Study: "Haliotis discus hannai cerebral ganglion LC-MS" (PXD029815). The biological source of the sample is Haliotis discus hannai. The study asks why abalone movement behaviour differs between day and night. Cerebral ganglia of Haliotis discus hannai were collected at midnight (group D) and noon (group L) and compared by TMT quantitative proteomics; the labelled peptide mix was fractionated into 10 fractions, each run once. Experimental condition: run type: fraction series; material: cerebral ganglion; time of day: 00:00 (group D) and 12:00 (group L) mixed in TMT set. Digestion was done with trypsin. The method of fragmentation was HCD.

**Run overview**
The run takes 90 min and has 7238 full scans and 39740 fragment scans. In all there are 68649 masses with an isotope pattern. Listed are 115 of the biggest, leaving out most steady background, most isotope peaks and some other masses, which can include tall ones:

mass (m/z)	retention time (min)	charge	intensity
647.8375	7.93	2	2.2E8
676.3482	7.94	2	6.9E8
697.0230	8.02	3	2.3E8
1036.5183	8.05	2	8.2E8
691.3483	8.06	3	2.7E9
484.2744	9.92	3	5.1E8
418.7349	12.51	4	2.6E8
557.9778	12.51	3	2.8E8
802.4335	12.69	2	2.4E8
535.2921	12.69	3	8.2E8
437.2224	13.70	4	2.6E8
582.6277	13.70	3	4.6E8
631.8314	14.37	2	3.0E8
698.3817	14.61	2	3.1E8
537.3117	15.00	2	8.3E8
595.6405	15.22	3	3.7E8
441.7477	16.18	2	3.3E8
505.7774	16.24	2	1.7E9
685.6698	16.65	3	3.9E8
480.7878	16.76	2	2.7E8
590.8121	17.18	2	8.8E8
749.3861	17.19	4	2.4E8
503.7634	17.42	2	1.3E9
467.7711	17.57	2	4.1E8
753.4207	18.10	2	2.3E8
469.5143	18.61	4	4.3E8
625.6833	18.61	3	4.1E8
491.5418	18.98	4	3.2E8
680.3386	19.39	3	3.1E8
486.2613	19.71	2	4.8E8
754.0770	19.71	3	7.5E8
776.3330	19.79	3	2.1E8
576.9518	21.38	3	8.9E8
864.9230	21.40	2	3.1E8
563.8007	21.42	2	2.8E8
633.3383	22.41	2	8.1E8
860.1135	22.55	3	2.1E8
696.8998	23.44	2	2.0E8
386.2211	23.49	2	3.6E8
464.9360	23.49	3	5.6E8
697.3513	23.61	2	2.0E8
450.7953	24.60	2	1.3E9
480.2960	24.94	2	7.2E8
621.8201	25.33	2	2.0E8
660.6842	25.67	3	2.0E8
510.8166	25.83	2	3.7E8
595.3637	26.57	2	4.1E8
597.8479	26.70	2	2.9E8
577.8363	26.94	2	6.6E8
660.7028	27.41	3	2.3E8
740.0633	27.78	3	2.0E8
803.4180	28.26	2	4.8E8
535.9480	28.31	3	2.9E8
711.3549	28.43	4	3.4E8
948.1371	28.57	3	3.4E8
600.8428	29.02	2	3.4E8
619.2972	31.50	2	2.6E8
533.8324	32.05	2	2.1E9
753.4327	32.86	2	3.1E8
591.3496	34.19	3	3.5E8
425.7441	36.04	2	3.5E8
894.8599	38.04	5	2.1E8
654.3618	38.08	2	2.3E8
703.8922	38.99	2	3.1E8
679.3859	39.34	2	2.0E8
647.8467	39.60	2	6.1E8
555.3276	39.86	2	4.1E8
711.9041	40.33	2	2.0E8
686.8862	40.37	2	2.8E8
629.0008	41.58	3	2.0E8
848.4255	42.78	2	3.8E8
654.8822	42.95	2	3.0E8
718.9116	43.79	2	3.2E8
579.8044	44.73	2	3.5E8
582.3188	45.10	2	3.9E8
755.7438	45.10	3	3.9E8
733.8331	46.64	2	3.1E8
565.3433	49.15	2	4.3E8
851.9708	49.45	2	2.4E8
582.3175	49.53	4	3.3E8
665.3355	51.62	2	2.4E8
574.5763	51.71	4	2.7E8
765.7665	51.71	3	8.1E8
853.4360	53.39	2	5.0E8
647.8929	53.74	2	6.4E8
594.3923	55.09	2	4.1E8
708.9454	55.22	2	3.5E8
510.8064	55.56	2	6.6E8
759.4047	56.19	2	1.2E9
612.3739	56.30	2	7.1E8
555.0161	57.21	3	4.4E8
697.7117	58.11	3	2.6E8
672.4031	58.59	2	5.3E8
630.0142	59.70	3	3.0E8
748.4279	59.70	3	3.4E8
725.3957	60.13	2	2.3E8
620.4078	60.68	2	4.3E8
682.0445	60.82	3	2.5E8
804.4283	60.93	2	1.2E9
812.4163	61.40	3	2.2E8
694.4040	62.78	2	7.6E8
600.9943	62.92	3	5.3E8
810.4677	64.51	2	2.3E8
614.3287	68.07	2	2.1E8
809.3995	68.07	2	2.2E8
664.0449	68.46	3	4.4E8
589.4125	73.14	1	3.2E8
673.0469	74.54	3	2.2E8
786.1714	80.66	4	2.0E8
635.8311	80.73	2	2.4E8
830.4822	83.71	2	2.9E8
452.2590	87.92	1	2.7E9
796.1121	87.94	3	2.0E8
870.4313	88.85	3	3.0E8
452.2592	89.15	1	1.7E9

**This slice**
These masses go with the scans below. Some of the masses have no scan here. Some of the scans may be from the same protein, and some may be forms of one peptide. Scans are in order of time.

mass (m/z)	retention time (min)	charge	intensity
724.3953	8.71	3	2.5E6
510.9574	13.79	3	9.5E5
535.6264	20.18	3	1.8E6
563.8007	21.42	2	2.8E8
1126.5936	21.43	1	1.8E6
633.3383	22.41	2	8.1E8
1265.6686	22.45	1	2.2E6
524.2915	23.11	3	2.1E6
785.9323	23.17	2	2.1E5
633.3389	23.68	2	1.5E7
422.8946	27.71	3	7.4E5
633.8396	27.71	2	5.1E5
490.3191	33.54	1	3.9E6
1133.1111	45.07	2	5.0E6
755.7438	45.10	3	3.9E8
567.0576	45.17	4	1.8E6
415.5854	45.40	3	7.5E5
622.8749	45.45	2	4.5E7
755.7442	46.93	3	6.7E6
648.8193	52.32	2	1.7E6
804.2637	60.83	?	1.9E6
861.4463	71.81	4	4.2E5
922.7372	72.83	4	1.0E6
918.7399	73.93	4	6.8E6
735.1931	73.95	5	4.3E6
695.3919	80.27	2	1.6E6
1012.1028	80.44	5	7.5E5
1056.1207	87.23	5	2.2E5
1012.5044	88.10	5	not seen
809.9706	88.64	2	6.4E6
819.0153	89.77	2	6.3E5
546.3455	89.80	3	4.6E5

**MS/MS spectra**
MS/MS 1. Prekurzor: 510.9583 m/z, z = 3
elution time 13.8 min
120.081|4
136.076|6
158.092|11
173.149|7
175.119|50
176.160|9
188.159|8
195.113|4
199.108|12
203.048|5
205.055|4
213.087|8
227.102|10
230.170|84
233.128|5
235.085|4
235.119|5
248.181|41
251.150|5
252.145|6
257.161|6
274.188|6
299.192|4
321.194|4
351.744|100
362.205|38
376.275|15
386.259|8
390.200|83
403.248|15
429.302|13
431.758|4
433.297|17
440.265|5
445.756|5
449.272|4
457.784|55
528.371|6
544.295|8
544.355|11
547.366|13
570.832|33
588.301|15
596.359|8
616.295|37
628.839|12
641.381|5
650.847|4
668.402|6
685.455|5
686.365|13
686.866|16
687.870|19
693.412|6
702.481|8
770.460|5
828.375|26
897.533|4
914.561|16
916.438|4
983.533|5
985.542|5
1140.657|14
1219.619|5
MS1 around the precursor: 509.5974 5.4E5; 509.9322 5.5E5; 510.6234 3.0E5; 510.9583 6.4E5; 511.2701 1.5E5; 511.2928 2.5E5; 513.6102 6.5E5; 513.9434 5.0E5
Putative peptide: [+229.1629]-C[+57.0215]PEPDAK[+229.1629]VR as its M+1 isotope (prob. 98%)
From: Hemocyanin type 1 (A0A7R6RYX0, Haliotis discus)
Annotation: 351.744 -> y4(2+) | 230.170 -> whole tag | 390.200 -> b1 | 457.784 -> y6(2+) | 175.119 -> y1 | 362.205 -> a1 | 616.295 -> b3 | 570.832 -> y8(2+) | 828.375 -> b5 | 914.561 -> y6 | 588.301 -> a3 | 1140.657 -> y8 | 429.302 -> int AK[+229.1629] | 628.839 -> b7(2+) | 199.108 -> int PE-28 | 158.092 -> y1-17 | 227.102 -> int PE | 213.087 -> int PD | 702.481 -> y4 | 274.188 -> y2 | 528.371 -> int AK[+229.1629]V | 257.161 -> y2-17 | 685.455 -> y4-17 | 641.381 -> int PDAK[+229.1629] | 897.533 -> y6-17 | 449.272 -> y6-17(2+)

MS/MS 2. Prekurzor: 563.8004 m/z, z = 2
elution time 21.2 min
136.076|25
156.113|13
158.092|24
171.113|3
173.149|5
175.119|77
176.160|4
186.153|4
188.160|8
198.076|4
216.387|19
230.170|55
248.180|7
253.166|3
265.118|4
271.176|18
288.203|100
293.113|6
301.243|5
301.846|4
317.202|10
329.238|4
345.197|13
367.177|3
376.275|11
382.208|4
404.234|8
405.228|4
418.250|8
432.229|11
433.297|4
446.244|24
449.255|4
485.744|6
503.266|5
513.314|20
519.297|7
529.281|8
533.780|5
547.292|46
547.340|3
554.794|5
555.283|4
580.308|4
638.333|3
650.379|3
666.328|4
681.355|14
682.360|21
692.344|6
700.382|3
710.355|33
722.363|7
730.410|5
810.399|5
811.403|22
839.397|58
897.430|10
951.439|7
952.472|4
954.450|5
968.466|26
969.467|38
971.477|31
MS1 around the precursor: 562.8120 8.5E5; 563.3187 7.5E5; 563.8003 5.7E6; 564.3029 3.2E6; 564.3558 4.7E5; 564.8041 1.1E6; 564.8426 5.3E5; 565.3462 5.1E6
Putative peptide: [+229.1629]-SETYELR (prob. 99%)
From: Hemocyanin type 1 (A0A7R6RYX0, Haliotis discus)
Annotation: 288.203 -> y2 | 175.119 -> y1 | 839.397 -> b5 | 230.170 -> whole tag | 547.292 -> b3 | 710.355 -> b4 | 136.076 -> immonium Y | 158.092 -> y1-17 | 446.244 -> b2 | 811.403 -> a5 | 682.360 -> a4 | 271.176 -> y2-17 | 681.355 -> y5 | 317.202 -> b1 | 418.250 -> a2 | 529.281 -> b3-18 | 519.297 -> a3 | 293.113 -> int YE | 692.344 -> b4-18 | 554.794 -> precursor-18(2+) | 810.399 -> y6 | 555.283 -> precursor-17(2+) | 580.308 -> y4 | 952.472 -> b6 | 265.118 -> int TY

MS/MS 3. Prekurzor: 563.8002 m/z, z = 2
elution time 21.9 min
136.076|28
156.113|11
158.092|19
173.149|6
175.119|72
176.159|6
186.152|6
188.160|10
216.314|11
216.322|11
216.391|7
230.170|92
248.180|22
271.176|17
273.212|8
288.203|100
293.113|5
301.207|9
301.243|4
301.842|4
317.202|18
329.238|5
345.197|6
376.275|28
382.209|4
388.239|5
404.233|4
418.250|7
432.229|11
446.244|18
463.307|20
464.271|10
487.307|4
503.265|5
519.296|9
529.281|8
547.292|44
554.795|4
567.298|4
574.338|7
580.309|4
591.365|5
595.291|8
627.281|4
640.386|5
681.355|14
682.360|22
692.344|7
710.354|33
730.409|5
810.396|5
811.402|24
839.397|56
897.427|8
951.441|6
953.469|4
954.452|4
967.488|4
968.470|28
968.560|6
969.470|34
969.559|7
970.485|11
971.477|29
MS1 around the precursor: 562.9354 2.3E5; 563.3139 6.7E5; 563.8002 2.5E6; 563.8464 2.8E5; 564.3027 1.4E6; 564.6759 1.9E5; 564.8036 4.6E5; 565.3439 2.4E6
The same precursor as scan 2. Shared peaks include scan 2's b3, b4, b5, y1, y2, y4, y5 and y6.
Putative peptide: [+229.1629]-SETYELR (prob. 99%)
From: Hemocyanin type 1 (A0A7R6RYX0, Haliotis discus)
Annotation: 288.203 -> y2 | 230.170 -> whole tag | 175.119 -> y1 | 839.397 -> b5 | 547.292 -> b3 | 710.354 -> b4 | 136.076 -> immonium Y | 811.402 -> a5 | 682.360 -> a4 | 158.092 -> y1-17 | 446.244 -> b2 | 317.202 -> b1 | 271.176 -> y2-17 | 681.355 -> y5 | 519.296 -> a3 | 529.281 -> b3-18 | 418.250 -> a2 | 692.344 -> b4-18 | 810.396 -> y6 | 293.113 -> int YE | 554.795 -> precursor-18(2+) | 580.309 -> y4

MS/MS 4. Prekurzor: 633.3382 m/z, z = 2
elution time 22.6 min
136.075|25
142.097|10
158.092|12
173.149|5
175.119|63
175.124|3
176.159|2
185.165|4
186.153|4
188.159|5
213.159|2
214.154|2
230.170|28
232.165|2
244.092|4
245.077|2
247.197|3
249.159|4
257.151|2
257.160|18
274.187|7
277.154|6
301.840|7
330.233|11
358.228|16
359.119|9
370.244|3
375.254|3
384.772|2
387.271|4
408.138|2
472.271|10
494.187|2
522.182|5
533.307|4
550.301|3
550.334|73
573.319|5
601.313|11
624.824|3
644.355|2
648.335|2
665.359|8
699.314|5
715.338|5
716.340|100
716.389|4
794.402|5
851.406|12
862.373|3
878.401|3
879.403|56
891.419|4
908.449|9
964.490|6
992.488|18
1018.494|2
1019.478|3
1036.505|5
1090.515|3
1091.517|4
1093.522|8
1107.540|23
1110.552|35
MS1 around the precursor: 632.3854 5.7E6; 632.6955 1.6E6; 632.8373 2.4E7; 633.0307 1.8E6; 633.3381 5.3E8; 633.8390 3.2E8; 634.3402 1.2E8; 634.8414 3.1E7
Putative peptide: [+229.1629]-QNEDYIVR (prob. 99%)
From: Hemocyanin type 1 (A0A7R6RYX0, Haliotis discus)
Annotation: 716.340 -> b4 | 550.334 -> y4 | 175.119 -> y1 | 879.403 -> b5 | 230.170 -> whole tag | 136.075 -> immonium Y | 257.160 -> y2-17 | 992.488 -> b6 | 358.228 -> b1 | 851.406 -> a5 | 158.092 -> y1-17 | 601.313 -> b3 | 330.233 -> a1 | 472.271 -> b2 | 359.119 -> int NED | 908.449 -> y7 | 665.359 -> y5 | 274.187 -> y2 | 277.154 -> int YI | 964.490 -> a6 | 573.319 -> a3 | 522.182 -> int NEDY | 699.314 -> b4-17 | 794.402 -> y6 | 387.271 -> y3 | 249.159 -> int YI-28 | 244.092 -> int NE | 891.419 -> y7-17 | 533.307 -> y4-17 | 185.165 -> int IV-28 | 624.824 -> precursor-17(2+) | 370.244 -> y3-17 | 862.373 -> b5-17 | 245.077 -> int ED | 213.159 -> int IV | 408.138 -> int EDY | 648.335 -> y5-17

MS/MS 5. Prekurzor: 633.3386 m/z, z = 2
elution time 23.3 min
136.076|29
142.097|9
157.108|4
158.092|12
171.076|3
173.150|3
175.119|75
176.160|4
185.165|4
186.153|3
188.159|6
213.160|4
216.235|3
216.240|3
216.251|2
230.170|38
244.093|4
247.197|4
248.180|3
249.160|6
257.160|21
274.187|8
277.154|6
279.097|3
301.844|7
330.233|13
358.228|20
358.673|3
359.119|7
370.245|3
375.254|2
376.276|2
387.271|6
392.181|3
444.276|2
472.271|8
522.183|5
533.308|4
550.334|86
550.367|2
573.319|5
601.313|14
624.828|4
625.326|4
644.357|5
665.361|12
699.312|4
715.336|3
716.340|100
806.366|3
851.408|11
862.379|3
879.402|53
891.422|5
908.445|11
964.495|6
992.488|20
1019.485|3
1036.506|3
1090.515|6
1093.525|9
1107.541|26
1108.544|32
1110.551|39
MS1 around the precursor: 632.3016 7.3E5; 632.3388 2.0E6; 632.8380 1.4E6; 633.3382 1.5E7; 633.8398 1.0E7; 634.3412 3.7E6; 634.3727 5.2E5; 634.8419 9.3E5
The same precursor as scan 4. Recurring here: that scan's b5, b6, y1, y2, y3, y4, y5 and y7.
Putative peptide: [+229.1629]-QNEDYIVR (prob. 99%)
From: Hemocyanin type 1 (A0A7R6RYX0, Haliotis discus)
Annotation: 716.340 -> b4 | 550.334 -> y4 | 175.119 -> y1 | 879.402 -> b5 | 230.170 -> whole tag | 136.076 -> immonium Y | 257.160 -> y2-17 | 992.488 -> b6 | 358.228 -> b1 | 601.313 -> b3 | 330.233 -> a1 | 158.092 -> y1-17 | 665.361 -> y5 | 908.445 -> y7 | 851.408 -> a5 | 274.187 -> y2 | 472.271 -> b2 | 359.119 -> int NED | 249.160 -> int YI-28 | 277.154 -> int YI | 964.495 -> a6 | 387.271 -> y3 | 522.183 -> int NEDY | 573.319 -> a3 | 891.422 -> y7-17 | 699.312 -> b4-17 | 185.165 -> int IV-28 | 625.326 -> precursor-17(2+) isotope | 624.828 -> precursor-17(2+) | 244.093 -> int NE | 157.108 -> y1-18 | 213.160 -> int IV | 533.308 -> y4-17 | 392.181 -> int DYI | 370.245 -> y3-17 | 279.097 -> int DY | 862.379 -> b5-17 | 444.276 -> a2

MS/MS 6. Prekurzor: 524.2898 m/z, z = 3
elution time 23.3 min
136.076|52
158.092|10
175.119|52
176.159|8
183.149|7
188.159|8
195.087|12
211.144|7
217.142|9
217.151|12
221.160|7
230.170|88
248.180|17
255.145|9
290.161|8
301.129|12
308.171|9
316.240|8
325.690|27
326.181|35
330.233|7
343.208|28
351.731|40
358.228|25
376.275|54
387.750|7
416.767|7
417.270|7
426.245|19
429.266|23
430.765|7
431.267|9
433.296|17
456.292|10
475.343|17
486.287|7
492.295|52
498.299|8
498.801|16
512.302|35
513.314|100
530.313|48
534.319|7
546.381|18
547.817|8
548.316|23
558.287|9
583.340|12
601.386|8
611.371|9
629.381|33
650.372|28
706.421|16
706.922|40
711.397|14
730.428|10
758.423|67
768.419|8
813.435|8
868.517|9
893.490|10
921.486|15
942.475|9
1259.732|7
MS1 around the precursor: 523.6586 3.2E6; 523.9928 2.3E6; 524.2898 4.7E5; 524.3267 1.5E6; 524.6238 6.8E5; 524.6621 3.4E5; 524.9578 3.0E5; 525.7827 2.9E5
Putative peptide: [+229.1629]-QATVEYHGLPAR (prob. 99%)
From: Hemocyanin type 1 (A0A7R6RYX0, Haliotis discus)
Annotation: 513.314 -> y5 | 230.170 -> whole tag | 758.423 -> b5 | 175.119 -> y1 | 136.076 -> immonium Y | 530.313 -> b3 | 512.302 -> b3-18 | 326.181 -> y3-17 | 629.381 -> b4 | 343.208 -> y3 | 650.372 -> y6 | 325.690 -> y6(2+) | 358.228 -> b1 | 429.266 -> b2 | 921.486 -> b6 | 195.087 -> int HG | 301.129 -> int YH | 456.292 -> y4 | 893.490 -> a6 | 158.092 -> y1-17 | 730.428 -> a5 | 558.287 -> b8(2+) | 308.171 -> int HGL | 942.475 -> y8 | 611.371 -> b4-18 | 601.386 -> a4 | 813.435 -> y7 | 183.149 -> int LP-28 | 330.233 -> a1 | 211.144 -> int LP

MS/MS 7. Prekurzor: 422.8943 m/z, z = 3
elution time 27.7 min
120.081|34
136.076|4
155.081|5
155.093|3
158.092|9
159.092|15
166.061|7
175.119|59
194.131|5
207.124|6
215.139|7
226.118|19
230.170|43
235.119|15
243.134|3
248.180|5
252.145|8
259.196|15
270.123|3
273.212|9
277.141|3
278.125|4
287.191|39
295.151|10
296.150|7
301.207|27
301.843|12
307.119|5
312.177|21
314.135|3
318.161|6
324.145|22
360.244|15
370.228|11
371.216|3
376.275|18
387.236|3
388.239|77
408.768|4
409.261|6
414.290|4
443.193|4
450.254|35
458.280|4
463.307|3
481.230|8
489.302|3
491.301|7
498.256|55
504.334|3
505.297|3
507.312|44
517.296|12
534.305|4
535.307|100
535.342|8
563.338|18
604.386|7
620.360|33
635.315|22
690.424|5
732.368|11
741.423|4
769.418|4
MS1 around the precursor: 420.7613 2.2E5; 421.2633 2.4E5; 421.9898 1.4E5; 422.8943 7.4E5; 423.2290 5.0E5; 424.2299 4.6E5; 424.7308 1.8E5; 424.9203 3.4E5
Putative peptide: [+229.1629]-ASFPHWHR (prob. 99%)
From: Hemocyanin type 1 (A0A7R6RYX0, Haliotis discus)
Annotation: 535.307 -> b3 | 388.239 -> b2 | 175.119 -> y1 | 498.256 -> y3 | 507.312 -> a3 | 230.170 -> whole tag | 120.081 -> immonium F | 301.207 -> b1 | 635.315 -> y4 | 324.145 -> int HW | 312.177 -> y2 | 235.119 -> int PH | 159.092 -> immonium W | 360.244 -> a2 | 517.296 -> b3-18 | 370.228 -> b2-18 | 732.368 -> y5 | 295.151 -> y2-17 | 158.092 -> y1-17 | 273.212 -> a1 | 481.230 -> y3-17 | 296.150 -> int HW-28 | 318.161 -> y4(2+) | 207.124 -> int PH-28 | 769.418 -> b5 | 741.423 -> a5

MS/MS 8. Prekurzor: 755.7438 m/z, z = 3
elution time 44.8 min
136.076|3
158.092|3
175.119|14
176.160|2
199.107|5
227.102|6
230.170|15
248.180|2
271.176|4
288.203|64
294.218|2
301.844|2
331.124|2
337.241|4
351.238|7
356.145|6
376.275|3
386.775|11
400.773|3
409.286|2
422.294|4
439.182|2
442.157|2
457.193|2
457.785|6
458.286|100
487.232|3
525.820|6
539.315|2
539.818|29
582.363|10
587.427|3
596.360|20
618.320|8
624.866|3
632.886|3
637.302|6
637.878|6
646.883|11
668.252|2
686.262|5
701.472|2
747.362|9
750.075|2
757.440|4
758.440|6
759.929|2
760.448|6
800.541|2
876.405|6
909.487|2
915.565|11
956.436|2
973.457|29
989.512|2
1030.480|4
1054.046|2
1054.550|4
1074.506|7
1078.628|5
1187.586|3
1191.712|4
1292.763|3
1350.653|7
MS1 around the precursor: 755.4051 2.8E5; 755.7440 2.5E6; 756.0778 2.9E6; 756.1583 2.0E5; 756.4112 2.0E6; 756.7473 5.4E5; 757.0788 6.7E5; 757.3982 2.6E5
Putative peptide: [+229.1629]-K[+229.1629]NVDYLTPEETNDLR (prob. 99%)
From: Hemocyanin type 1 (A0A7R6RYX0, Haliotis discus)
Annotation: 458.286 -> b4(2+) | 288.203 -> y2 | 539.818 -> b5(2+) | 973.457 -> y8 | 596.360 -> b6(2+) | 230.170 -> whole tag | 175.119 -> y1 | 915.565 -> b4 | 646.883 -> b7(2+) | 747.362 -> y6 | 618.320 -> y5 | 1074.506 -> y9 | 1350.653 -> y11 | 351.238 -> b2(2+) | 227.102 -> int PE | 637.878 -> b7-18(2+) | 876.405 -> y7 | 356.145 -> int PEE | 1078.628 -> b5 | 199.107 -> int TP | 686.262 -> int PEETND | 1191.712 -> b6 | 271.176 -> y2-17 | 1187.586 -> y10 | 587.427 -> b1 | 400.773 -> b3(2+) | 487.232 -> y8(2+) | 158.092 -> y1-17 | 136.076 -> immonium Y | 1292.763 -> b7 | 457.193 -> int TPEE | 701.472 -> b2 | 956.436 -> y8-17 | 989.512 -> b13(2+) | 294.218 -> b1(2+) | 800.541 -> b3 | 331.124 -> int TND | 759.929 -> b9(2+)

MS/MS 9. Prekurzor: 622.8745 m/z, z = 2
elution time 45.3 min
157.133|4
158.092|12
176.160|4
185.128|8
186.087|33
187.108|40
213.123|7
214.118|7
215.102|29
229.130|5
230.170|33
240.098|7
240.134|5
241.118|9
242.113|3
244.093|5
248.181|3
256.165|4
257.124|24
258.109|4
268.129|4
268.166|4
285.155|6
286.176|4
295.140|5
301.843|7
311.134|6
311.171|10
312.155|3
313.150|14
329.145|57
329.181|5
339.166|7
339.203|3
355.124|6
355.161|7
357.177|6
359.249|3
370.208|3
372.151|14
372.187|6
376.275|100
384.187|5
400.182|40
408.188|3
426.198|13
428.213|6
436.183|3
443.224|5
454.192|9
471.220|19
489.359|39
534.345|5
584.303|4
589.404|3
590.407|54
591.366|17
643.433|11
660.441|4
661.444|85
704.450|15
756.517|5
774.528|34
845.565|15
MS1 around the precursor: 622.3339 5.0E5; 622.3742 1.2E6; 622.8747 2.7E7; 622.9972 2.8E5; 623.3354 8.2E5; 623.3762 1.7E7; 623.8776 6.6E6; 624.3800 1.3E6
Putative peptide: AGDIAILGGTK[+229.1629] (prob. 99%)
From: Hemocyanin type 1 (A0A7R6RYX0, Haliotis discus)
Annotation: 376.275 -> y1 | 230.170 -> whole tag | 591.366 -> y4 | 704.450 -> y5 | 339.166 -> b4-18 | 428.213 -> b5 | 357.177 -> b4 | 329.181 -> a4 | 534.345 -> y3 | 244.093 -> b3 | 359.249 -> y1-17

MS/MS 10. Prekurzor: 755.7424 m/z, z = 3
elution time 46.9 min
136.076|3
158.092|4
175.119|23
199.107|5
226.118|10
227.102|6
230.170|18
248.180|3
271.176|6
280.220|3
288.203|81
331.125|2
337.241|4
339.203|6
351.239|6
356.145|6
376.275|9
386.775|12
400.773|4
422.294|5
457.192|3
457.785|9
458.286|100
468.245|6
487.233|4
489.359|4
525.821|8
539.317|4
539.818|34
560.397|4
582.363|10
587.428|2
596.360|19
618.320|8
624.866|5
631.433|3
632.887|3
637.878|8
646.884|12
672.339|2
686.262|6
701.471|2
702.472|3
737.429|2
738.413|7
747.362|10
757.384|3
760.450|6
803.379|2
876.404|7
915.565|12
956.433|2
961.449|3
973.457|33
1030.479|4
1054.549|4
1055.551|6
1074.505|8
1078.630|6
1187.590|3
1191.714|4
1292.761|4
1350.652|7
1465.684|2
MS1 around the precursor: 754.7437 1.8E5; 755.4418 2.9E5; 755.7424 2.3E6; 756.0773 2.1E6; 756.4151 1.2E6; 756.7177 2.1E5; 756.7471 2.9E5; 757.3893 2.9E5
The same precursor as scan 8, but 2 min later. Recurring here: that scan's y5, y6, y7, y8, y8(2+), y9, y10 and y11.
Putative peptide: [+229.1629]-K[+229.1629]NVDYLTPEETNDLR (prob. 99%)
From: Hemocyanin type 1 (A0A7R6RYX0, Haliotis discus)
Annotation: 458.286 -> b4(2+) | 288.203 -> y2 | 539.818 -> b5(2+) | 973.457 -> y8 | 175.119 -> y1 | 596.360 -> b6(2+) | 230.170 -> whole tag | 646.884 -> b7(2+) | 915.565 -> b4 | 747.362 -> y6 | 1074.505 -> y9 | 637.878 -> b7-18(2+) | 618.320 -> y5 | 876.404 -> y7 | 1350.652 -> y11 | 1078.630 -> b5 | 227.102 -> int PE | 271.176 -> y2-17 | 356.145 -> int PEE | 351.239 -> b2(2+) | 686.262 -> int PEETND | 199.107 -> int TP | 158.092 -> y1-17 | 487.233 -> y8(2+) | 400.773 -> b3(2+) | 1191.714 -> b6 | 1292.761 -> b7 | 1187.590 -> y10 | 136.076 -> immonium Y | 457.192 -> int TPEE | 587.428 -> b1 | 956.433 -> y8-17 | 1465.684 -> y12 | 701.471 -> b2 | 331.125 -> int TND

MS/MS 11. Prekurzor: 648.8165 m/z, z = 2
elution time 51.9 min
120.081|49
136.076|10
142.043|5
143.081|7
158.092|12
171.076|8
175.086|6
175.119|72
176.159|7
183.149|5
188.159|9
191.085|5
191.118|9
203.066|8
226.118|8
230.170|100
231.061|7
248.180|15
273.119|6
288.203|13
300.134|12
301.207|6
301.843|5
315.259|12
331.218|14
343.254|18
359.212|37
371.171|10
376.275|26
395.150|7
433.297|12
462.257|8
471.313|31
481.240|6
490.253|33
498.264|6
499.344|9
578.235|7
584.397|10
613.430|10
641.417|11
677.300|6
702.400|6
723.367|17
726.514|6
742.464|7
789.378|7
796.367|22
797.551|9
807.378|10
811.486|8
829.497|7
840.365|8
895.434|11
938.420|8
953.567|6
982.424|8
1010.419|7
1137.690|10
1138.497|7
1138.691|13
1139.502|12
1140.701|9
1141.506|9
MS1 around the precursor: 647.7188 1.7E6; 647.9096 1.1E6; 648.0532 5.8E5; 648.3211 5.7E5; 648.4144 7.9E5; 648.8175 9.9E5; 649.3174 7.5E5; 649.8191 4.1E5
Putative peptide: [+229.1629]-EMPWSFDR (prob. 30%); alternatively [+229.1629]-EMP[+15.9949]WAFDR (prob. 20%)
From: Hemocyanin type 1 (A0A7R6RYX0, Haliotis discus), if the peptide is right
Annotation (top candidate): 230.170 -> whole tag | 175.119 -> y1 | 120.081 -> immonium F | 359.212 -> b1 | 490.253 -> b2 | 331.218 -> a1 | 158.092 -> y1-17 | 807.378 -> y6 | 371.171 -> int PWS | 462.257 -> a2 | 938.420 -> y7 | 273.119 -> y2-17

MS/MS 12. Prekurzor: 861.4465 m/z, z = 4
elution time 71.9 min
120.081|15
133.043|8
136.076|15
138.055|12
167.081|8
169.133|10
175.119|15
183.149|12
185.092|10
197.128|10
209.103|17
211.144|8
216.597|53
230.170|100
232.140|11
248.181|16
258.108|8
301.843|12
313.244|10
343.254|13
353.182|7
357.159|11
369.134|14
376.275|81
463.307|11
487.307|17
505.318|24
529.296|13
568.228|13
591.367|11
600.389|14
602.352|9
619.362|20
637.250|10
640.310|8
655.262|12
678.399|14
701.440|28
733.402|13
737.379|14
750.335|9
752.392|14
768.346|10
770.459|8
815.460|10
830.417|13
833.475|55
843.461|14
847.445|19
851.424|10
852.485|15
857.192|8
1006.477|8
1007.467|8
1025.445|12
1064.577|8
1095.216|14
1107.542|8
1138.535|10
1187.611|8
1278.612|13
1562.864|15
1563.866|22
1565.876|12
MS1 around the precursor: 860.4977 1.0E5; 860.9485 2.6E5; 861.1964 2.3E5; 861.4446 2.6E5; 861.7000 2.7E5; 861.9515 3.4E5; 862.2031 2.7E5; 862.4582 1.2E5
Putative peptide: AHC[+57.0215]AQSIEQLPM[+15.9949]K[+229.1629]PFAFPSPLNNNEK[+229.1629] (prob. 45%); alternatively AHC[+57.0215]AQSIEQLP[+15.9949]MK[+229.1629]PFAFPSPLNNNEK[+229.1629] (prob. 15%); alternatively AHC[+57.0215]AQSIEQLPMK[+229.1629]P[+15.9949]FAFPSPLNNNEK[+229.1629] (prob. 15%); alternatively AHC[+57.0215]AQSIEQLPMK[+229.1629]PFAFP[+15.9949]SPLNNNEK[+229.1629] (prob. 15%)
Positional isomers that this scan does not fully resolve.
From: Hemocyanin type 1 (A0A7R6RYX0, Haliotis discus)
Annotation (top candidate): 230.170 -> whole tag | 376.275 -> y1 | 505.318 -> y2 | 619.362 -> y3 | 847.445 -> y5 | 209.103 -> b2 | 487.307 -> y2-18 | 120.081 -> immonium F | 369.134 -> b3 | 529.296 -> y7(2+) | 830.417 -> y5-17 | 568.228 -> b5 | 733.402 -> y4 | 1025.445 -> b9 | 655.262 -> b6 | 637.250 -> b6-18 | 768.346 -> b7 | 1138.535 -> b10 | 750.335 -> b7-18 | 602.352 -> int PM[+15.9949]K[+229.1629] | 133.043 -> immonium C(cam) | 857.192 -> precursor-17(4+)

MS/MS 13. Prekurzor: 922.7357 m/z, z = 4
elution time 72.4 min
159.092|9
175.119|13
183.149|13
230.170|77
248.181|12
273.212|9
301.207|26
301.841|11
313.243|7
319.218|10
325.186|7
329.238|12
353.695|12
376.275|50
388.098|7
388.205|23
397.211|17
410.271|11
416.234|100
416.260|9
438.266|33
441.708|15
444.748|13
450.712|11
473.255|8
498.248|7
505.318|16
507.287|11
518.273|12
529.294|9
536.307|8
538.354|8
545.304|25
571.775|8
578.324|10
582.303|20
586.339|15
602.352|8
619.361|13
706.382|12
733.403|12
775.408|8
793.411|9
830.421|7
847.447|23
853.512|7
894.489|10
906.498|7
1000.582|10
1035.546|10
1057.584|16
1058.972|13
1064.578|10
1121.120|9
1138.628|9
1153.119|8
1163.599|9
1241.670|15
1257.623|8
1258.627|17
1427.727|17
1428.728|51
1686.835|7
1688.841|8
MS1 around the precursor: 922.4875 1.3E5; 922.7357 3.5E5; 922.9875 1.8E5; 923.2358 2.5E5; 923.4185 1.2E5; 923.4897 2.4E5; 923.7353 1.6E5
Putative peptide: no confident match

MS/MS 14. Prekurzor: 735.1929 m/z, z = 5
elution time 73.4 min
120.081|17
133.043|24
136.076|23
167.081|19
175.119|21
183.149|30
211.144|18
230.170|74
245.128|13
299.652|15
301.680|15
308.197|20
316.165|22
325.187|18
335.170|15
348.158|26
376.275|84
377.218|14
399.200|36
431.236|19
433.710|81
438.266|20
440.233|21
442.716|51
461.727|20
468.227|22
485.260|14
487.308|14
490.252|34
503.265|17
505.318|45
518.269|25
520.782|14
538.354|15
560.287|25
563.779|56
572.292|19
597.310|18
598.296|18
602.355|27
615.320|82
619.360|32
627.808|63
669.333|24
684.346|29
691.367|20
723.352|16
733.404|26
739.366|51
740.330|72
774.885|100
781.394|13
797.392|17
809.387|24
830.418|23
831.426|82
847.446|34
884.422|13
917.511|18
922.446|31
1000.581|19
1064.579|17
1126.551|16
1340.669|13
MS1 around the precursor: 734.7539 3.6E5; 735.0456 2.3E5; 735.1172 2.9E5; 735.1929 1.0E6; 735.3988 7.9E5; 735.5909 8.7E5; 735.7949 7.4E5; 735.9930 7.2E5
Putative peptide: [+229.1629]-AHC[+57.0215]AQSIEQLPM[+15.9949]K[+229.1629]PFAFPSPLNNNEK[+229.1629] (prob. 95%)
From: Hemocyanin type 1 (A0A7R6RYX0, Haliotis discus)
Annotation: 376.275 -> y1 | 433.710 -> b6-18(2+) | 230.170 -> whole tag | 627.808 -> b9(2+) | 563.779 -> b8(2+) | 442.716 -> b6(2+) | 505.318 -> y2 | 399.200 -> b5(2+) | 490.252 -> b7-18(2+) | 847.446 -> y5 | 619.360 -> y3 | 183.149 -> int LP-28 | 684.346 -> b10(2+) | 602.355 -> int PM[+15.9949]K[+229.1629] | 733.404 -> y4 | 560.287 -> int PFAFP | 133.043 -> immonium C(cam) | 669.333 -> b4 | 830.418 -> y5-17 | 316.165 -> int PFA | 438.266 -> b2 | 211.144 -> int LP | 598.296 -> b3 | 325.187 -> int PLN | 917.511 -> int PM[+15.9949]K[+229.1629]PFA | 797.392 -> b5 | 120.081 -> immonium F | 1126.551 -> b8 | 299.652 -> b3(2+) | 335.170 -> b4(2+) | 520.782 -> y7-17(2+) | 487.308 -> y2-18 | 884.422 -> b6 | 245.128 -> int PF

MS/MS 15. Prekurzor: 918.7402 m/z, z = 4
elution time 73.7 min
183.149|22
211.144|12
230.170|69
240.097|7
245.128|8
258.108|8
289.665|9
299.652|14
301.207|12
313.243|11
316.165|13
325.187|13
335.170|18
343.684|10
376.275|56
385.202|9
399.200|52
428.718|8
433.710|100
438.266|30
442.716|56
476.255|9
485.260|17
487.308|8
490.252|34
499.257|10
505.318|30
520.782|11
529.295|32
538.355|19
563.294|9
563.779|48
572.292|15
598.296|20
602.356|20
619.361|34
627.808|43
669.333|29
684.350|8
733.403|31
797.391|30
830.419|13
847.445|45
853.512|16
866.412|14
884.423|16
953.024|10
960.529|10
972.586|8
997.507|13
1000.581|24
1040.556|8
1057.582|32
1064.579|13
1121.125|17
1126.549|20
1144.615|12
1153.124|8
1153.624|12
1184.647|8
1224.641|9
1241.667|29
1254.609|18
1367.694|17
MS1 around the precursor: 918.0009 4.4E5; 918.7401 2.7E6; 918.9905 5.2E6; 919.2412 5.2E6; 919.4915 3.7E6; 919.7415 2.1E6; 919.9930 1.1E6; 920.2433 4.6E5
Same neutral mass as scan 14, at another charge and at about the same time. The peaks in common include that scan's b8(2+), b9(2+), b10(2+), y1, y2, y3, y4 and y5.
Putative peptide: [+229.1629]-AHC[+57.0215]AQSIEQLPM[+15.9949]K[+229.1629]PFAFPSPLNNNEK[+229.1629] (prob. 98%)
From: Hemocyanin type 1 (A0A7R6RYX0, Haliotis discus)
Annotation: 433.710 -> b6-18(2+) | 230.170 -> whole tag | 376.275 -> y1 | 442.716 -> b6(2+) | 399.200 -> b5(2+) | 563.779 -> b8(2+) | 847.445 -> y5 | 627.808 -> b9(2+) | 619.361 -> y3 | 490.252 -> b7-18(2+) | 529.295 -> y7(2+) | 1057.582 -> y7 | 733.403 -> y4 | 505.318 -> y2 | 438.266 -> b2 | 797.391 -> b5 | 1241.667 -> y9 | 669.333 -> b4 | 183.149 -> int LP-28 | 598.296 -> b3 | 1126.549 -> b8 | 602.356 -> int PM[+15.9949]K[+229.1629] | 335.170 -> b4(2+) | 1254.609 -> b9 | 1121.125 -> y16-64(2+) | 1367.694 -> b10 | 884.423 -> b6 | 299.652 -> b3(2+) | 866.412 -> b6-18 | 997.507 -> b7 | 830.419 -> y5-17 | 316.165 -> int PFA | 325.187 -> int PLN | 1144.615 -> y8 | 1153.624 -> y16(2+) isotope | 211.144 -> int LP | 301.207 -> b1 | 520.782 -> y7-17(2+) | 960.529 -> y6 | 499.257 -> b7(2+) | 1224.641 -> y9-17 | 245.128 -> int PF | 258.108 -> int EQ | 1040.556 -> y7-17 | 684.350 -> b10(2+) | 487.308 -> y2-18 | 1153.124 -> y16(2+) | 240.097 -> int EQ-18

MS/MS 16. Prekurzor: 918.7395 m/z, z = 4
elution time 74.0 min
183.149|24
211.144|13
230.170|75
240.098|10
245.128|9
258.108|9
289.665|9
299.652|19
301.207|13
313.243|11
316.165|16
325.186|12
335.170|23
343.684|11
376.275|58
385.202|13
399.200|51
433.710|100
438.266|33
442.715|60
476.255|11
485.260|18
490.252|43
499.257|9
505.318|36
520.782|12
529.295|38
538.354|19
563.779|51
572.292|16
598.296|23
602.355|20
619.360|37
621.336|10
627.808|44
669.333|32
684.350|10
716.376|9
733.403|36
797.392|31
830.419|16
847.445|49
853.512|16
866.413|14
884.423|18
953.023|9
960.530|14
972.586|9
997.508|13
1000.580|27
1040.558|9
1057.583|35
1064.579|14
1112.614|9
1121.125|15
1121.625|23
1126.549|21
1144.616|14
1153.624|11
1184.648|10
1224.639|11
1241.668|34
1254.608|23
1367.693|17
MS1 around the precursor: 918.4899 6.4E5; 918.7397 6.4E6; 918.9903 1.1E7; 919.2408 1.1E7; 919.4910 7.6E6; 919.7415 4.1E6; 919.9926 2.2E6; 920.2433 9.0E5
Same neutral mass as scan 14, in a different charge state. The peaks in common include scan 14's b8(2+), b9(2+), b10(2+), y1, y2, y3, y4 and y5.
Putative peptide: [+229.1629]-AHC[+57.0215]AQSIEQLPM[+15.9949]K[+229.1629]PFAFPSPLNNNEK[+229.1629] (prob. 98%)
From: Hemocyanin type 1 (A0A7R6RYX0, Haliotis discus)
Annotation: 433.710 -> b6-18(2+) | 230.170 -> whole tag | 442.715 -> b6(2+) | 376.275 -> y1 | 399.200 -> b5(2+) | 563.779 -> b8(2+) | 847.445 -> y5 | 627.808 -> b9(2+) | 490.252 -> b7-18(2+) | 529.295 -> y7(2+) | 619.360 -> y3 | 733.403 -> y4 | 505.318 -> y2 | 1057.583 -> y7 | 1241.668 -> y9 | 438.266 -> b2 | 669.333 -> b4 | 797.392 -> b5 | 183.149 -> int LP-28 | 1254.608 -> b9 | 335.170 -> b4(2+) | 598.296 -> b3 | 1126.549 -> b8 | 602.355 -> int PM[+15.9949]K[+229.1629] | 299.652 -> b3(2+) | 884.423 -> b6 | 1367.693 -> b10 | 830.419 -> y5-17 | 316.165 -> int PFA | 866.413 -> b6-18 | 960.530 -> y6 | 1144.616 -> y8 | 211.144 -> int LP | 997.508 -> b7 | 301.207 -> b1 | 325.186 -> int PLN | 520.782 -> y7-17(2+) | 1224.639 -> y9-17 | 684.350 -> b10(2+) | 240.098 -> int EQ-18 | 621.336 -> y9(2+) | 1040.558 -> y7-17 | 245.128 -> int PF | 258.108 -> int EQ | 716.376 -> y4-17 | 499.257 -> b7(2+)

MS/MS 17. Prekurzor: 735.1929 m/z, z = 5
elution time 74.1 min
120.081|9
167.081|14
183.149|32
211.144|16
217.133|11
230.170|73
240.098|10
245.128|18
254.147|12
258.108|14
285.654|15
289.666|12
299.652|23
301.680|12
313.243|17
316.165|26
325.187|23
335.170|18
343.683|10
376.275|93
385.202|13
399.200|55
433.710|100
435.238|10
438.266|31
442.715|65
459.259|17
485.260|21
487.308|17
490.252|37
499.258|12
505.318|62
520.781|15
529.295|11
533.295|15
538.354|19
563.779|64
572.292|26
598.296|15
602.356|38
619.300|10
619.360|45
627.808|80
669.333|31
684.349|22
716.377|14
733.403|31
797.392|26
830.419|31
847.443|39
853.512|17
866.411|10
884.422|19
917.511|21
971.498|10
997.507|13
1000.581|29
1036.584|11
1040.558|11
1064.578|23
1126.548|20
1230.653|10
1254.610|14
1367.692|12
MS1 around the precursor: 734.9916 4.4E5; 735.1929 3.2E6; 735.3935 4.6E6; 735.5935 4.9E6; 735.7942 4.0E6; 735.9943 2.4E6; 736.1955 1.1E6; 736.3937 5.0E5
Same precursor as scan 14. The peaks in common include that scan's b8(2+), b9(2+), b10(2+), y1, y2, y3, y4 and y5.
Putative peptide: [+229.1629]-AHC[+57.0215]AQSIEQLPM[+15.9949]K[+229.1629]PFAFPSPLNNNEK[+229.1629] (prob. 95%)
From: Hemocyanin type 1 (A0A7R6RYX0, Haliotis discus)
Annotation: 433.710 -> b6-18(2+) | 376.275 -> y1 | 627.808 -> b9(2+) | 230.170 -> whole tag | 442.715 -> b6(2+) | 563.779 -> b8(2+) | 505.318 -> y2 | 399.200 -> b5(2+) | 619.360 -> y3 | 847.443 -> y5 | 602.356 -> int PM[+15.9949]K[+229.1629] | 490.252 -> b7-18(2+) | 183.149 -> int LP-28 | 438.266 -> b2 | 669.333 -> b4 | 830.419 -> y5-17 | 733.403 -> y4 | 316.165 -> int PFA | 797.392 -> b5 | 299.652 -> b3(2+) | 325.187 -> int PLN | 684.349 -> b10(2+) | 917.511 -> int PM[+15.9949]K[+229.1629]PFA | 1126.548 -> b8 | 884.422 -> b6 | 245.128 -> int PF | 335.170 -> b4(2+) | 487.308 -> y2-18 | 211.144 -> int LP | 520.781 -> y7-17(2+) | 598.296 -> b3 | 1254.610 -> b9 | 258.108 -> int EQ | 716.377 -> y4-17 | 997.507 -> b7 | 499.258 -> b7(2+) | 1367.692 -> b10 | 217.133 -> int PF-28 | 529.295 -> y7(2+) | 1040.558 -> y7-17 | 240.098 -> int EQ-18 | 619.300 -> b9-17(2+) | 866.411 -> b6-18 | 120.081 -> immonium F

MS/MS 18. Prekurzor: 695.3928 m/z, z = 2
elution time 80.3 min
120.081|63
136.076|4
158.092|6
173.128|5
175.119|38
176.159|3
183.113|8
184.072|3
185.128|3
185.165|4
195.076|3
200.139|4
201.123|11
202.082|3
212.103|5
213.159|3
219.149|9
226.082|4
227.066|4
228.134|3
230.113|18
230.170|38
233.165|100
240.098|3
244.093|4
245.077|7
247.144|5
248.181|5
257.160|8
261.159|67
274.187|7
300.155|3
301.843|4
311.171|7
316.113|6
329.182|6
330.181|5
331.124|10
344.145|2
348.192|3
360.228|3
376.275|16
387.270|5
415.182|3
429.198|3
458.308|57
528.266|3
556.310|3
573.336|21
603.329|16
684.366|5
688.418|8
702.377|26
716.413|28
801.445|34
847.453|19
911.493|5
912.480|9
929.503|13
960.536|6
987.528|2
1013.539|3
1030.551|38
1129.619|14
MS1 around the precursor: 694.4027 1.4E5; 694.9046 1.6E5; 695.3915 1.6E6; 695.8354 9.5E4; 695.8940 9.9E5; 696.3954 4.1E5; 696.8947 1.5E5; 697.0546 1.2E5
Putative peptide: LFVTQVEDALVR (prob. 99%)
From: Hemocyanin type 1 (A0A7R6RYX0, Haliotis discus)
Annotation: 233.165 -> a2 | 261.159 -> b2 | 120.081 -> immonium F | 458.308 -> y4 | 175.119 -> y1 | 1030.551 -> y9 | 801.445 -> y7 | 702.377 -> y6 | 573.336 -> y5 | 230.113 -> int TQ | 1129.619 -> y10 | 929.503 -> y8 | 201.123 -> int VT | 912.480 -> y8-17 | 219.149 -> int FV-28 | 183.113 -> int VT-18 | 257.160 -> y2-17 | 245.077 -> int ED | 311.171 -> int VTQ-18 | 274.187 -> y2 | 329.182 -> int VTQ | 158.092 -> y1-17 | 316.113 -> int EDA | 330.181 -> int FVT-18 | 911.493 -> y8-18 | 247.144 -> int FV | 684.366 -> y6-18 | 173.128 -> int VT-28 | 387.270 -> y3 | 212.103 -> int TQ-18 | 227.066 -> int ED-18 | 200.139 -> int QV-28 | 185.165 -> int LV-28 | 429.198 -> int EDAL | 360.228 -> b3 | 213.159 -> int LV | 228.134 -> int QV | 300.155 -> int DAL | 348.192 -> int FVT | 556.310 -> y5-17 | 185.128 -> int AL | 415.182 -> int VEDA | 344.145 -> int VED

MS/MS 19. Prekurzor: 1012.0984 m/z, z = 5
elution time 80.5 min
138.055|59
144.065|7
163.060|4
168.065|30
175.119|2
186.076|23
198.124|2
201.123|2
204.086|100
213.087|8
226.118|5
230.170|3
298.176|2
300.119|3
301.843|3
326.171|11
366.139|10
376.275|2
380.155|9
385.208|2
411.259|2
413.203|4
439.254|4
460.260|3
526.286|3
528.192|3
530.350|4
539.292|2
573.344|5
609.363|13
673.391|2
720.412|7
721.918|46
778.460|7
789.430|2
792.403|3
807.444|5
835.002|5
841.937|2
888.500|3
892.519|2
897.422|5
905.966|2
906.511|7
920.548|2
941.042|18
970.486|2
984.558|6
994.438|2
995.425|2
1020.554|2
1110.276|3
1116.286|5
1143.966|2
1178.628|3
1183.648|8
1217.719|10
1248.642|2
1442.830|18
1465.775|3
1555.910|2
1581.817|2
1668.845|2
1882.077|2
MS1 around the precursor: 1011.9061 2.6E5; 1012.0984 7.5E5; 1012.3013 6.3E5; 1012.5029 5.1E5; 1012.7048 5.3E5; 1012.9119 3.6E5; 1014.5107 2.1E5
Putative peptide: unassigned

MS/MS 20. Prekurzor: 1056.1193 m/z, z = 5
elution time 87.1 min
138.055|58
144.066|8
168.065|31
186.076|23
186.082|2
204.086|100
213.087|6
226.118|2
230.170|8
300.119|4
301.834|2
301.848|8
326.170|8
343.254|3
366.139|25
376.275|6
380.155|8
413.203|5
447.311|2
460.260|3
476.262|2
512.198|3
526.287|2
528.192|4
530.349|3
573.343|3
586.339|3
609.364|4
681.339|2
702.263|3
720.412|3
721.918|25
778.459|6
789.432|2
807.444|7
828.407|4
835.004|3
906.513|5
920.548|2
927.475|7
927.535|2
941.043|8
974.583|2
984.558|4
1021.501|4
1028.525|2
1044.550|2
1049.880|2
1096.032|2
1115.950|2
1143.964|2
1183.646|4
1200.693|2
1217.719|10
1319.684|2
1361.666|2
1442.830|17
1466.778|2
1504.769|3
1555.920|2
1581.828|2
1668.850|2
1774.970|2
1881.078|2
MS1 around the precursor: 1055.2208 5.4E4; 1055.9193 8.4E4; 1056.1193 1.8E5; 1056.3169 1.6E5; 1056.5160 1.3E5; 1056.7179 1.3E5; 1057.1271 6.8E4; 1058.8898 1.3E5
Putative peptide: [+229.1629]-TELFSVN[+1930.6923]GTSLSPDILPQPTVAYRPGK[+229.1629] (prob. 90%)
From: Hemocyanin type 1 (A0A7R6RYX0, Haliotis discus)
Annotation: 204.086 -> HexNAc oxonium | 138.055 -> HexNAc fragment oxonium | 168.065 -> HexNAc-2H2O oxonium | 366.139 -> HexHexNAc oxonium | 721.918 -> y11(2+) | 186.076 -> HexNAc-H2O oxonium | 1442.830 -> y11 | 1217.719 -> y9 | 941.043 -> y15(2+) | 326.170 -> int PDI | 144.066 -> HexNAc fragment oxonium | 230.170 -> whole tag | 807.444 -> b5 | 778.459 -> y12(2+) | 213.087 -> int PD | 376.275 -> y1 | 906.513 -> b6 | 413.203 -> int LSPD | 609.364 -> y9(2+) | 300.119 -> int SPD | 1183.646 -> Y1(3+) | 984.558 -> y16(2+) | 528.192 -> Hex2HexNAc oxonium | 530.349 -> y3 | 720.412 -> b4 | 512.198 -> HexHexNAcFuc oxonium | 460.260 -> b2 | 835.004 -> y13(2+) | 573.343 -> b3 | 920.548 -> y6 | 1881.078 -> y15 | 226.118 -> int PQ | 1115.950 -> Y0(3+) | 1200.693 -> y9-17 | 1774.970 -> Y1(2+) | 1555.920 -> y12 | 789.432 -> b5-18

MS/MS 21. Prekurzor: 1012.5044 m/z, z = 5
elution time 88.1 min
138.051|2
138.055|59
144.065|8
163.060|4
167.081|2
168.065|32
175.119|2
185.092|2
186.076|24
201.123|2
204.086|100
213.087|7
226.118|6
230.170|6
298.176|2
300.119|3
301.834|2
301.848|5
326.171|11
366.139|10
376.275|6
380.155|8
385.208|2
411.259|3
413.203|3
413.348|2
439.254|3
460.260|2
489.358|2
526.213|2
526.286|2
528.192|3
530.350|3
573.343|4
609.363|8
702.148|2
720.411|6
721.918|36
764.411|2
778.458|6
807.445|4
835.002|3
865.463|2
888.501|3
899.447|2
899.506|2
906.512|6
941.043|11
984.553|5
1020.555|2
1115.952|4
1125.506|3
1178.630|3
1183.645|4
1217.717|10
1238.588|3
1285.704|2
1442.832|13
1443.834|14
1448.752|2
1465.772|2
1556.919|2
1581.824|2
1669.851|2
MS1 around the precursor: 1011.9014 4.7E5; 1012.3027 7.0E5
Putative peptide: [+229.1629]-TELFSVNGTSLSPDILPQPTVAYRPGK[+229.1629] plus an N-glycan near 1712 Da; its composition is open, taking the precursor as the M+1 isotope peak (prob. 90%)
From: Hemocyanin type 1 (A0A7R6RYX0, Haliotis discus)
Annotation: 204.086 -> HexNAc oxonium | 138.055 -> HexNAc fragment oxonium | 721.918 -> y11(2+) | 168.065 -> HexNAc-2H2O oxonium | 186.076 -> HexNAc-H2O oxonium | 1443.834 -> y11 isotope | 1442.832 -> y11 | 941.043 -> y15(2+) | 326.171 -> int PDI | 366.139 -> HexHexNAc oxonium | 1217.717 -> y9 | 609.363 -> y9(2+) | 144.065 -> HexNAc fragment oxonium | 213.087 -> int PD | 778.458 -> y12(2+) | 906.512 -> b6 | 376.275 -> y1 | 226.118 -> int PQ | 720.411 -> b4 | 230.170 -> whole tag | 984.553 -> y16(2+) | 807.445 -> b5 | 1115.952 -> Y0(3+) | 573.343 -> b3 | 1183.645 -> Y1(3+) | 413.203 -> int LSPD | 1178.630 -> b9 | 835.002 -> y13(2+) | 528.192 -> Hex2HexNAc oxonium | 300.119 -> int SPD | 530.350 -> y3 | 439.254 -> int PDIL | 888.501 -> b6-18 | 385.208 -> int SLSP | 460.260 -> b2 | 201.123 -> int SL | 1020.555 -> b7 | 185.092 -> int SP | 167.081 -> int SP-18 | 1448.752 -> b12-17 | 298.176 -> int LSP | 1465.772 -> b12

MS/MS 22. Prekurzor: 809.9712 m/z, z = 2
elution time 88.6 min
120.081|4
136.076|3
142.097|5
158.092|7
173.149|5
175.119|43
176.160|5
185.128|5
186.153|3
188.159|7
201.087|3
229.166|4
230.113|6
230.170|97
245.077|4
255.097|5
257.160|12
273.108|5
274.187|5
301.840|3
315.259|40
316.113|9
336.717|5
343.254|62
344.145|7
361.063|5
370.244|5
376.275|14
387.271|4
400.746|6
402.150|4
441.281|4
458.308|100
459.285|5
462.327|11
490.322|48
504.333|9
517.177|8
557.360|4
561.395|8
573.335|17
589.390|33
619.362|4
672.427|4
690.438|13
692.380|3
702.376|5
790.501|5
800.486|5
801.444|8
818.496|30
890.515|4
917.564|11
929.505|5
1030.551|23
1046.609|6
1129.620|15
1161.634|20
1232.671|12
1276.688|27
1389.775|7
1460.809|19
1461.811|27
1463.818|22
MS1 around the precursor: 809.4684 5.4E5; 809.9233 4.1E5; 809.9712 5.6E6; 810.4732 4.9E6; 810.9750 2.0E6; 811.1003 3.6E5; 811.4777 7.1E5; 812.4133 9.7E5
Against scan 18, this peptide measures about 229.16 Da heavier. Recurring here: that scan's y3, y4, y5, y6, y7, y8, y9 and y10. Moved by the same mass: that scan's b2 to 490.322, b3 to 589.390.
Putative peptide: [+229.1629]-LFVTQVEDALVR (prob. 99%)
From: Hemocyanin type 1 (A0A7R6RYX0, Haliotis discus)
Annotation: 458.308 -> y4 | 230.170 -> whole tag | 343.254 -> b1 | 490.322 -> b2 | 175.119 -> y1 | 315.259 -> a1 | 589.390 -> b3 | 818.496 -> b5 | 1276.688 -> y11 | 1030.551 -> y9 | 1161.634 -> b8 | 573.335 -> y5 | 1129.620 -> y10 | 690.438 -> b4 | 1232.671 -> b9 | 257.160 -> y2-17 | 462.327 -> a2 | 917.564 -> b6 | 316.113 -> int EDA | 801.444 -> y7 | 561.395 -> a3 | 158.092 -> y1-17 | 344.145 -> int VED | 230.113 -> int TQ | 1046.609 -> b7 | 702.376 -> y6 | 274.187 -> y2 | 800.486 -> b5-18 | 185.128 -> int AL | 370.244 -> y3-17 | 929.505 -> y8 | 790.501 -> a5 | 672.427 -> b4-18 | 387.271 -> y3 | 120.081 -> immonium F | 245.077 -> int ED | 441.281 -> y4-17

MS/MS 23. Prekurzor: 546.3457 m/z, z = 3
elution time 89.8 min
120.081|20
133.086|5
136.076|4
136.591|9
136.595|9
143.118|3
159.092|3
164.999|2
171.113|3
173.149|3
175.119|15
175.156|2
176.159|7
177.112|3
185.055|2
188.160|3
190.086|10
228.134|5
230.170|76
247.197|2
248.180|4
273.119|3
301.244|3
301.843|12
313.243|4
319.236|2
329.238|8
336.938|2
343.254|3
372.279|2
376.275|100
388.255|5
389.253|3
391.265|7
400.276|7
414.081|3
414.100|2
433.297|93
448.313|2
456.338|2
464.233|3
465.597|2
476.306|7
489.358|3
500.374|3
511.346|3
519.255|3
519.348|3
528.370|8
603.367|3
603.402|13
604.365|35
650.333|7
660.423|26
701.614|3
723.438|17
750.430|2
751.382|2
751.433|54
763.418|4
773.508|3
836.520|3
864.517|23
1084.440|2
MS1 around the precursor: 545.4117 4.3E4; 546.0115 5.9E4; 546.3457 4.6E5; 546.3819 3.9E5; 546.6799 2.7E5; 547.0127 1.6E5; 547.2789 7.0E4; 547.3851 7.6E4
Putative peptide: [+229.1629]-VFAGFLLGGIGK[+229.1629] (prob. 99%)
From: Hemocyanin type 1 (A0A7R6RYX0, Haliotis discus)
Annotation: 376.275 -> y1 | 433.297 -> y2 | 230.170 -> whole tag | 751.433 -> b5 | 604.365 -> b4 | 660.423 -> y5 | 864.517 -> b6 | 120.081 -> immonium F | 723.438 -> a5 | 603.402 -> y4 | 329.238 -> b1 | 528.370 -> y3-18 | 476.306 -> b2 | 228.134 -> int LGG | 143.118 -> int LG-28 | 836.520 -> a6 | 171.113 -> int LG | 519.348 -> a3 | 773.508 -> y6 | 301.244 -> a1 | 448.313 -> a2

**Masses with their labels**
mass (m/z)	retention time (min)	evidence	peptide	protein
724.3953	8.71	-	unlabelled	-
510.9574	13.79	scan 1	[+229.1629]-C[+57.0215]PEPDAK[+229.1629]VR as its M+1 isotope	Hemocyanin type 1 (A0A7R6RYX0)
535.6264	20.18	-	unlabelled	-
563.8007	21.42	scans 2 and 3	[+229.1629]-SETYELR	Hemocyanin type 1 (A0A7R6RYX0)
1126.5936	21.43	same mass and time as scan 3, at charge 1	[+229.1629]-SETYELR	Hemocyanin type 1 (A0A7R6RYX0)
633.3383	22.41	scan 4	[+229.1629]-QNEDYIVR	Hemocyanin type 1 (A0A7R6RYX0)
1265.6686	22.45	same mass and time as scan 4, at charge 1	[+229.1629]-QNEDYIVR	Hemocyanin type 1 (A0A7R6RYX0)
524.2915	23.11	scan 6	[+229.1629]-QATVEYHGLPAR	Hemocyanin type 1 (A0A7R6RYX0)
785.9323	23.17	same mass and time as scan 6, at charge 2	[+229.1629]-QATVEYHGLPAR	Hemocyanin type 1 (A0A7R6RYX0)
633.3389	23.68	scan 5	[+229.1629]-QNEDYIVR	Hemocyanin type 1 (A0A7R6RYX0)
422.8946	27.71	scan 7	[+229.1629]-ASFPHWHR	Hemocyanin type 1 (A0A7R6RYX0)
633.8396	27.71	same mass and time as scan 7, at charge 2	[+229.1629]-ASFPHWHR	Hemocyanin type 1 (A0A7R6RYX0)
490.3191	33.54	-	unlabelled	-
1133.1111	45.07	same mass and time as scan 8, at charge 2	[+229.1629]-K[+229.1629]NVDYLTPEETNDLR	Hemocyanin type 1 (A0A7R6RYX0)
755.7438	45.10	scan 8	[+229.1629]-K[+229.1629]NVDYLTPEETNDLR	Hemocyanin type 1 (A0A7R6RYX0)
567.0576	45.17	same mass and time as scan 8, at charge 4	[+229.1629]-K[+229.1629]NVDYLTPEETNDLR	Hemocyanin type 1 (A0A7R6RYX0)
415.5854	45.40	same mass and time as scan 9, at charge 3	AGDIAILGGTK[+229.1629]	Hemocyanin type 1 (A0A7R6RYX0)
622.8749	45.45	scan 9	AGDIAILGGTK[+229.1629]	Hemocyanin type 1 (A0A7R6RYX0)
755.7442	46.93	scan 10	[+229.1629]-K[+229.1629]NVDYLTPEETNDLR	Hemocyanin type 1 (A0A7R6RYX0)
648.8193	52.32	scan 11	[+229.1629]-EMPWSFDR (only a guess)	Hemocyanin type 1 (A0A7R6RYX0), if the peptide is right
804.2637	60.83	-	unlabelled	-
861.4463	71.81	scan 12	AHC[+57.0215]AQSIEQLPM[+15.9949]K[+229.1629]PFAFPSPLNNNEK[+229.1629] (site uncertain)	Hemocyanin type 1 (A0A7R6RYX0)
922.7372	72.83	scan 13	unlabelled	-
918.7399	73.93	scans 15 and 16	[+229.1629]-AHC[+57.0215]AQSIEQLPM[+15.9949]K[+229.1629]PFAFPSPLNNNEK[+229.1629]	Hemocyanin type 1 (A0A7R6RYX0)
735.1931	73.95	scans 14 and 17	[+229.1629]-AHC[+57.0215]AQSIEQLPM[+15.9949]K[+229.1629]PFAFPSPLNNNEK[+229.1629]	Hemocyanin type 1 (A0A7R6RYX0)
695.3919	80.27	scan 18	LFVTQVEDALVR	Hemocyanin type 1 (A0A7R6RYX0)
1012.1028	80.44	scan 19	unlabelled	-
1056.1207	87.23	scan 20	[+229.1629]-TELFSVN[+1930.6923]GTSLSPDILPQPTVAYRPGK[+229.1629]	Hemocyanin type 1 (A0A7R6RYX0)
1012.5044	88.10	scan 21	[+229.1629]-TELFSVNGTSLSPDILPQPTVAYRPGK[+229.1629] carrying about 1712 Da of N-glycan of unsettled composition, taking the precursor as the M+1 isotope peak	Hemocyanin type 1 (A0A7R6RYX0)
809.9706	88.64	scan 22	[+229.1629]-LFVTQVEDALVR	Hemocyanin type 1 (A0A7R6RYX0)
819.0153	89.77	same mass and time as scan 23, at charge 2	[+229.1629]-VFAGFLLGGIGK[+229.1629]	Hemocyanin type 1 (A0A7R6RYX0)
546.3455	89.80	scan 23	[+229.1629]-VFAGFLLGGIGK[+229.1629]	Hemocyanin type 1 (A0A7R6RYX0)

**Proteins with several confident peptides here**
- Scans 1, 2, 3, 4, 5, 6, 7, 8, 9, 10, 12, 14, 15, 16, 17, 18, 20, 21, 22 and 23: 11 peptides of Hemocyanin type 1 (A0A7R6RYX0, Haliotis discus). These scans cover residues 398-424, 435-442, 451-457, 473-493, 502-521, 673-698, 745-756, 774-784 and 857-871 of its 3420 residues. Scan 11 may belong here too.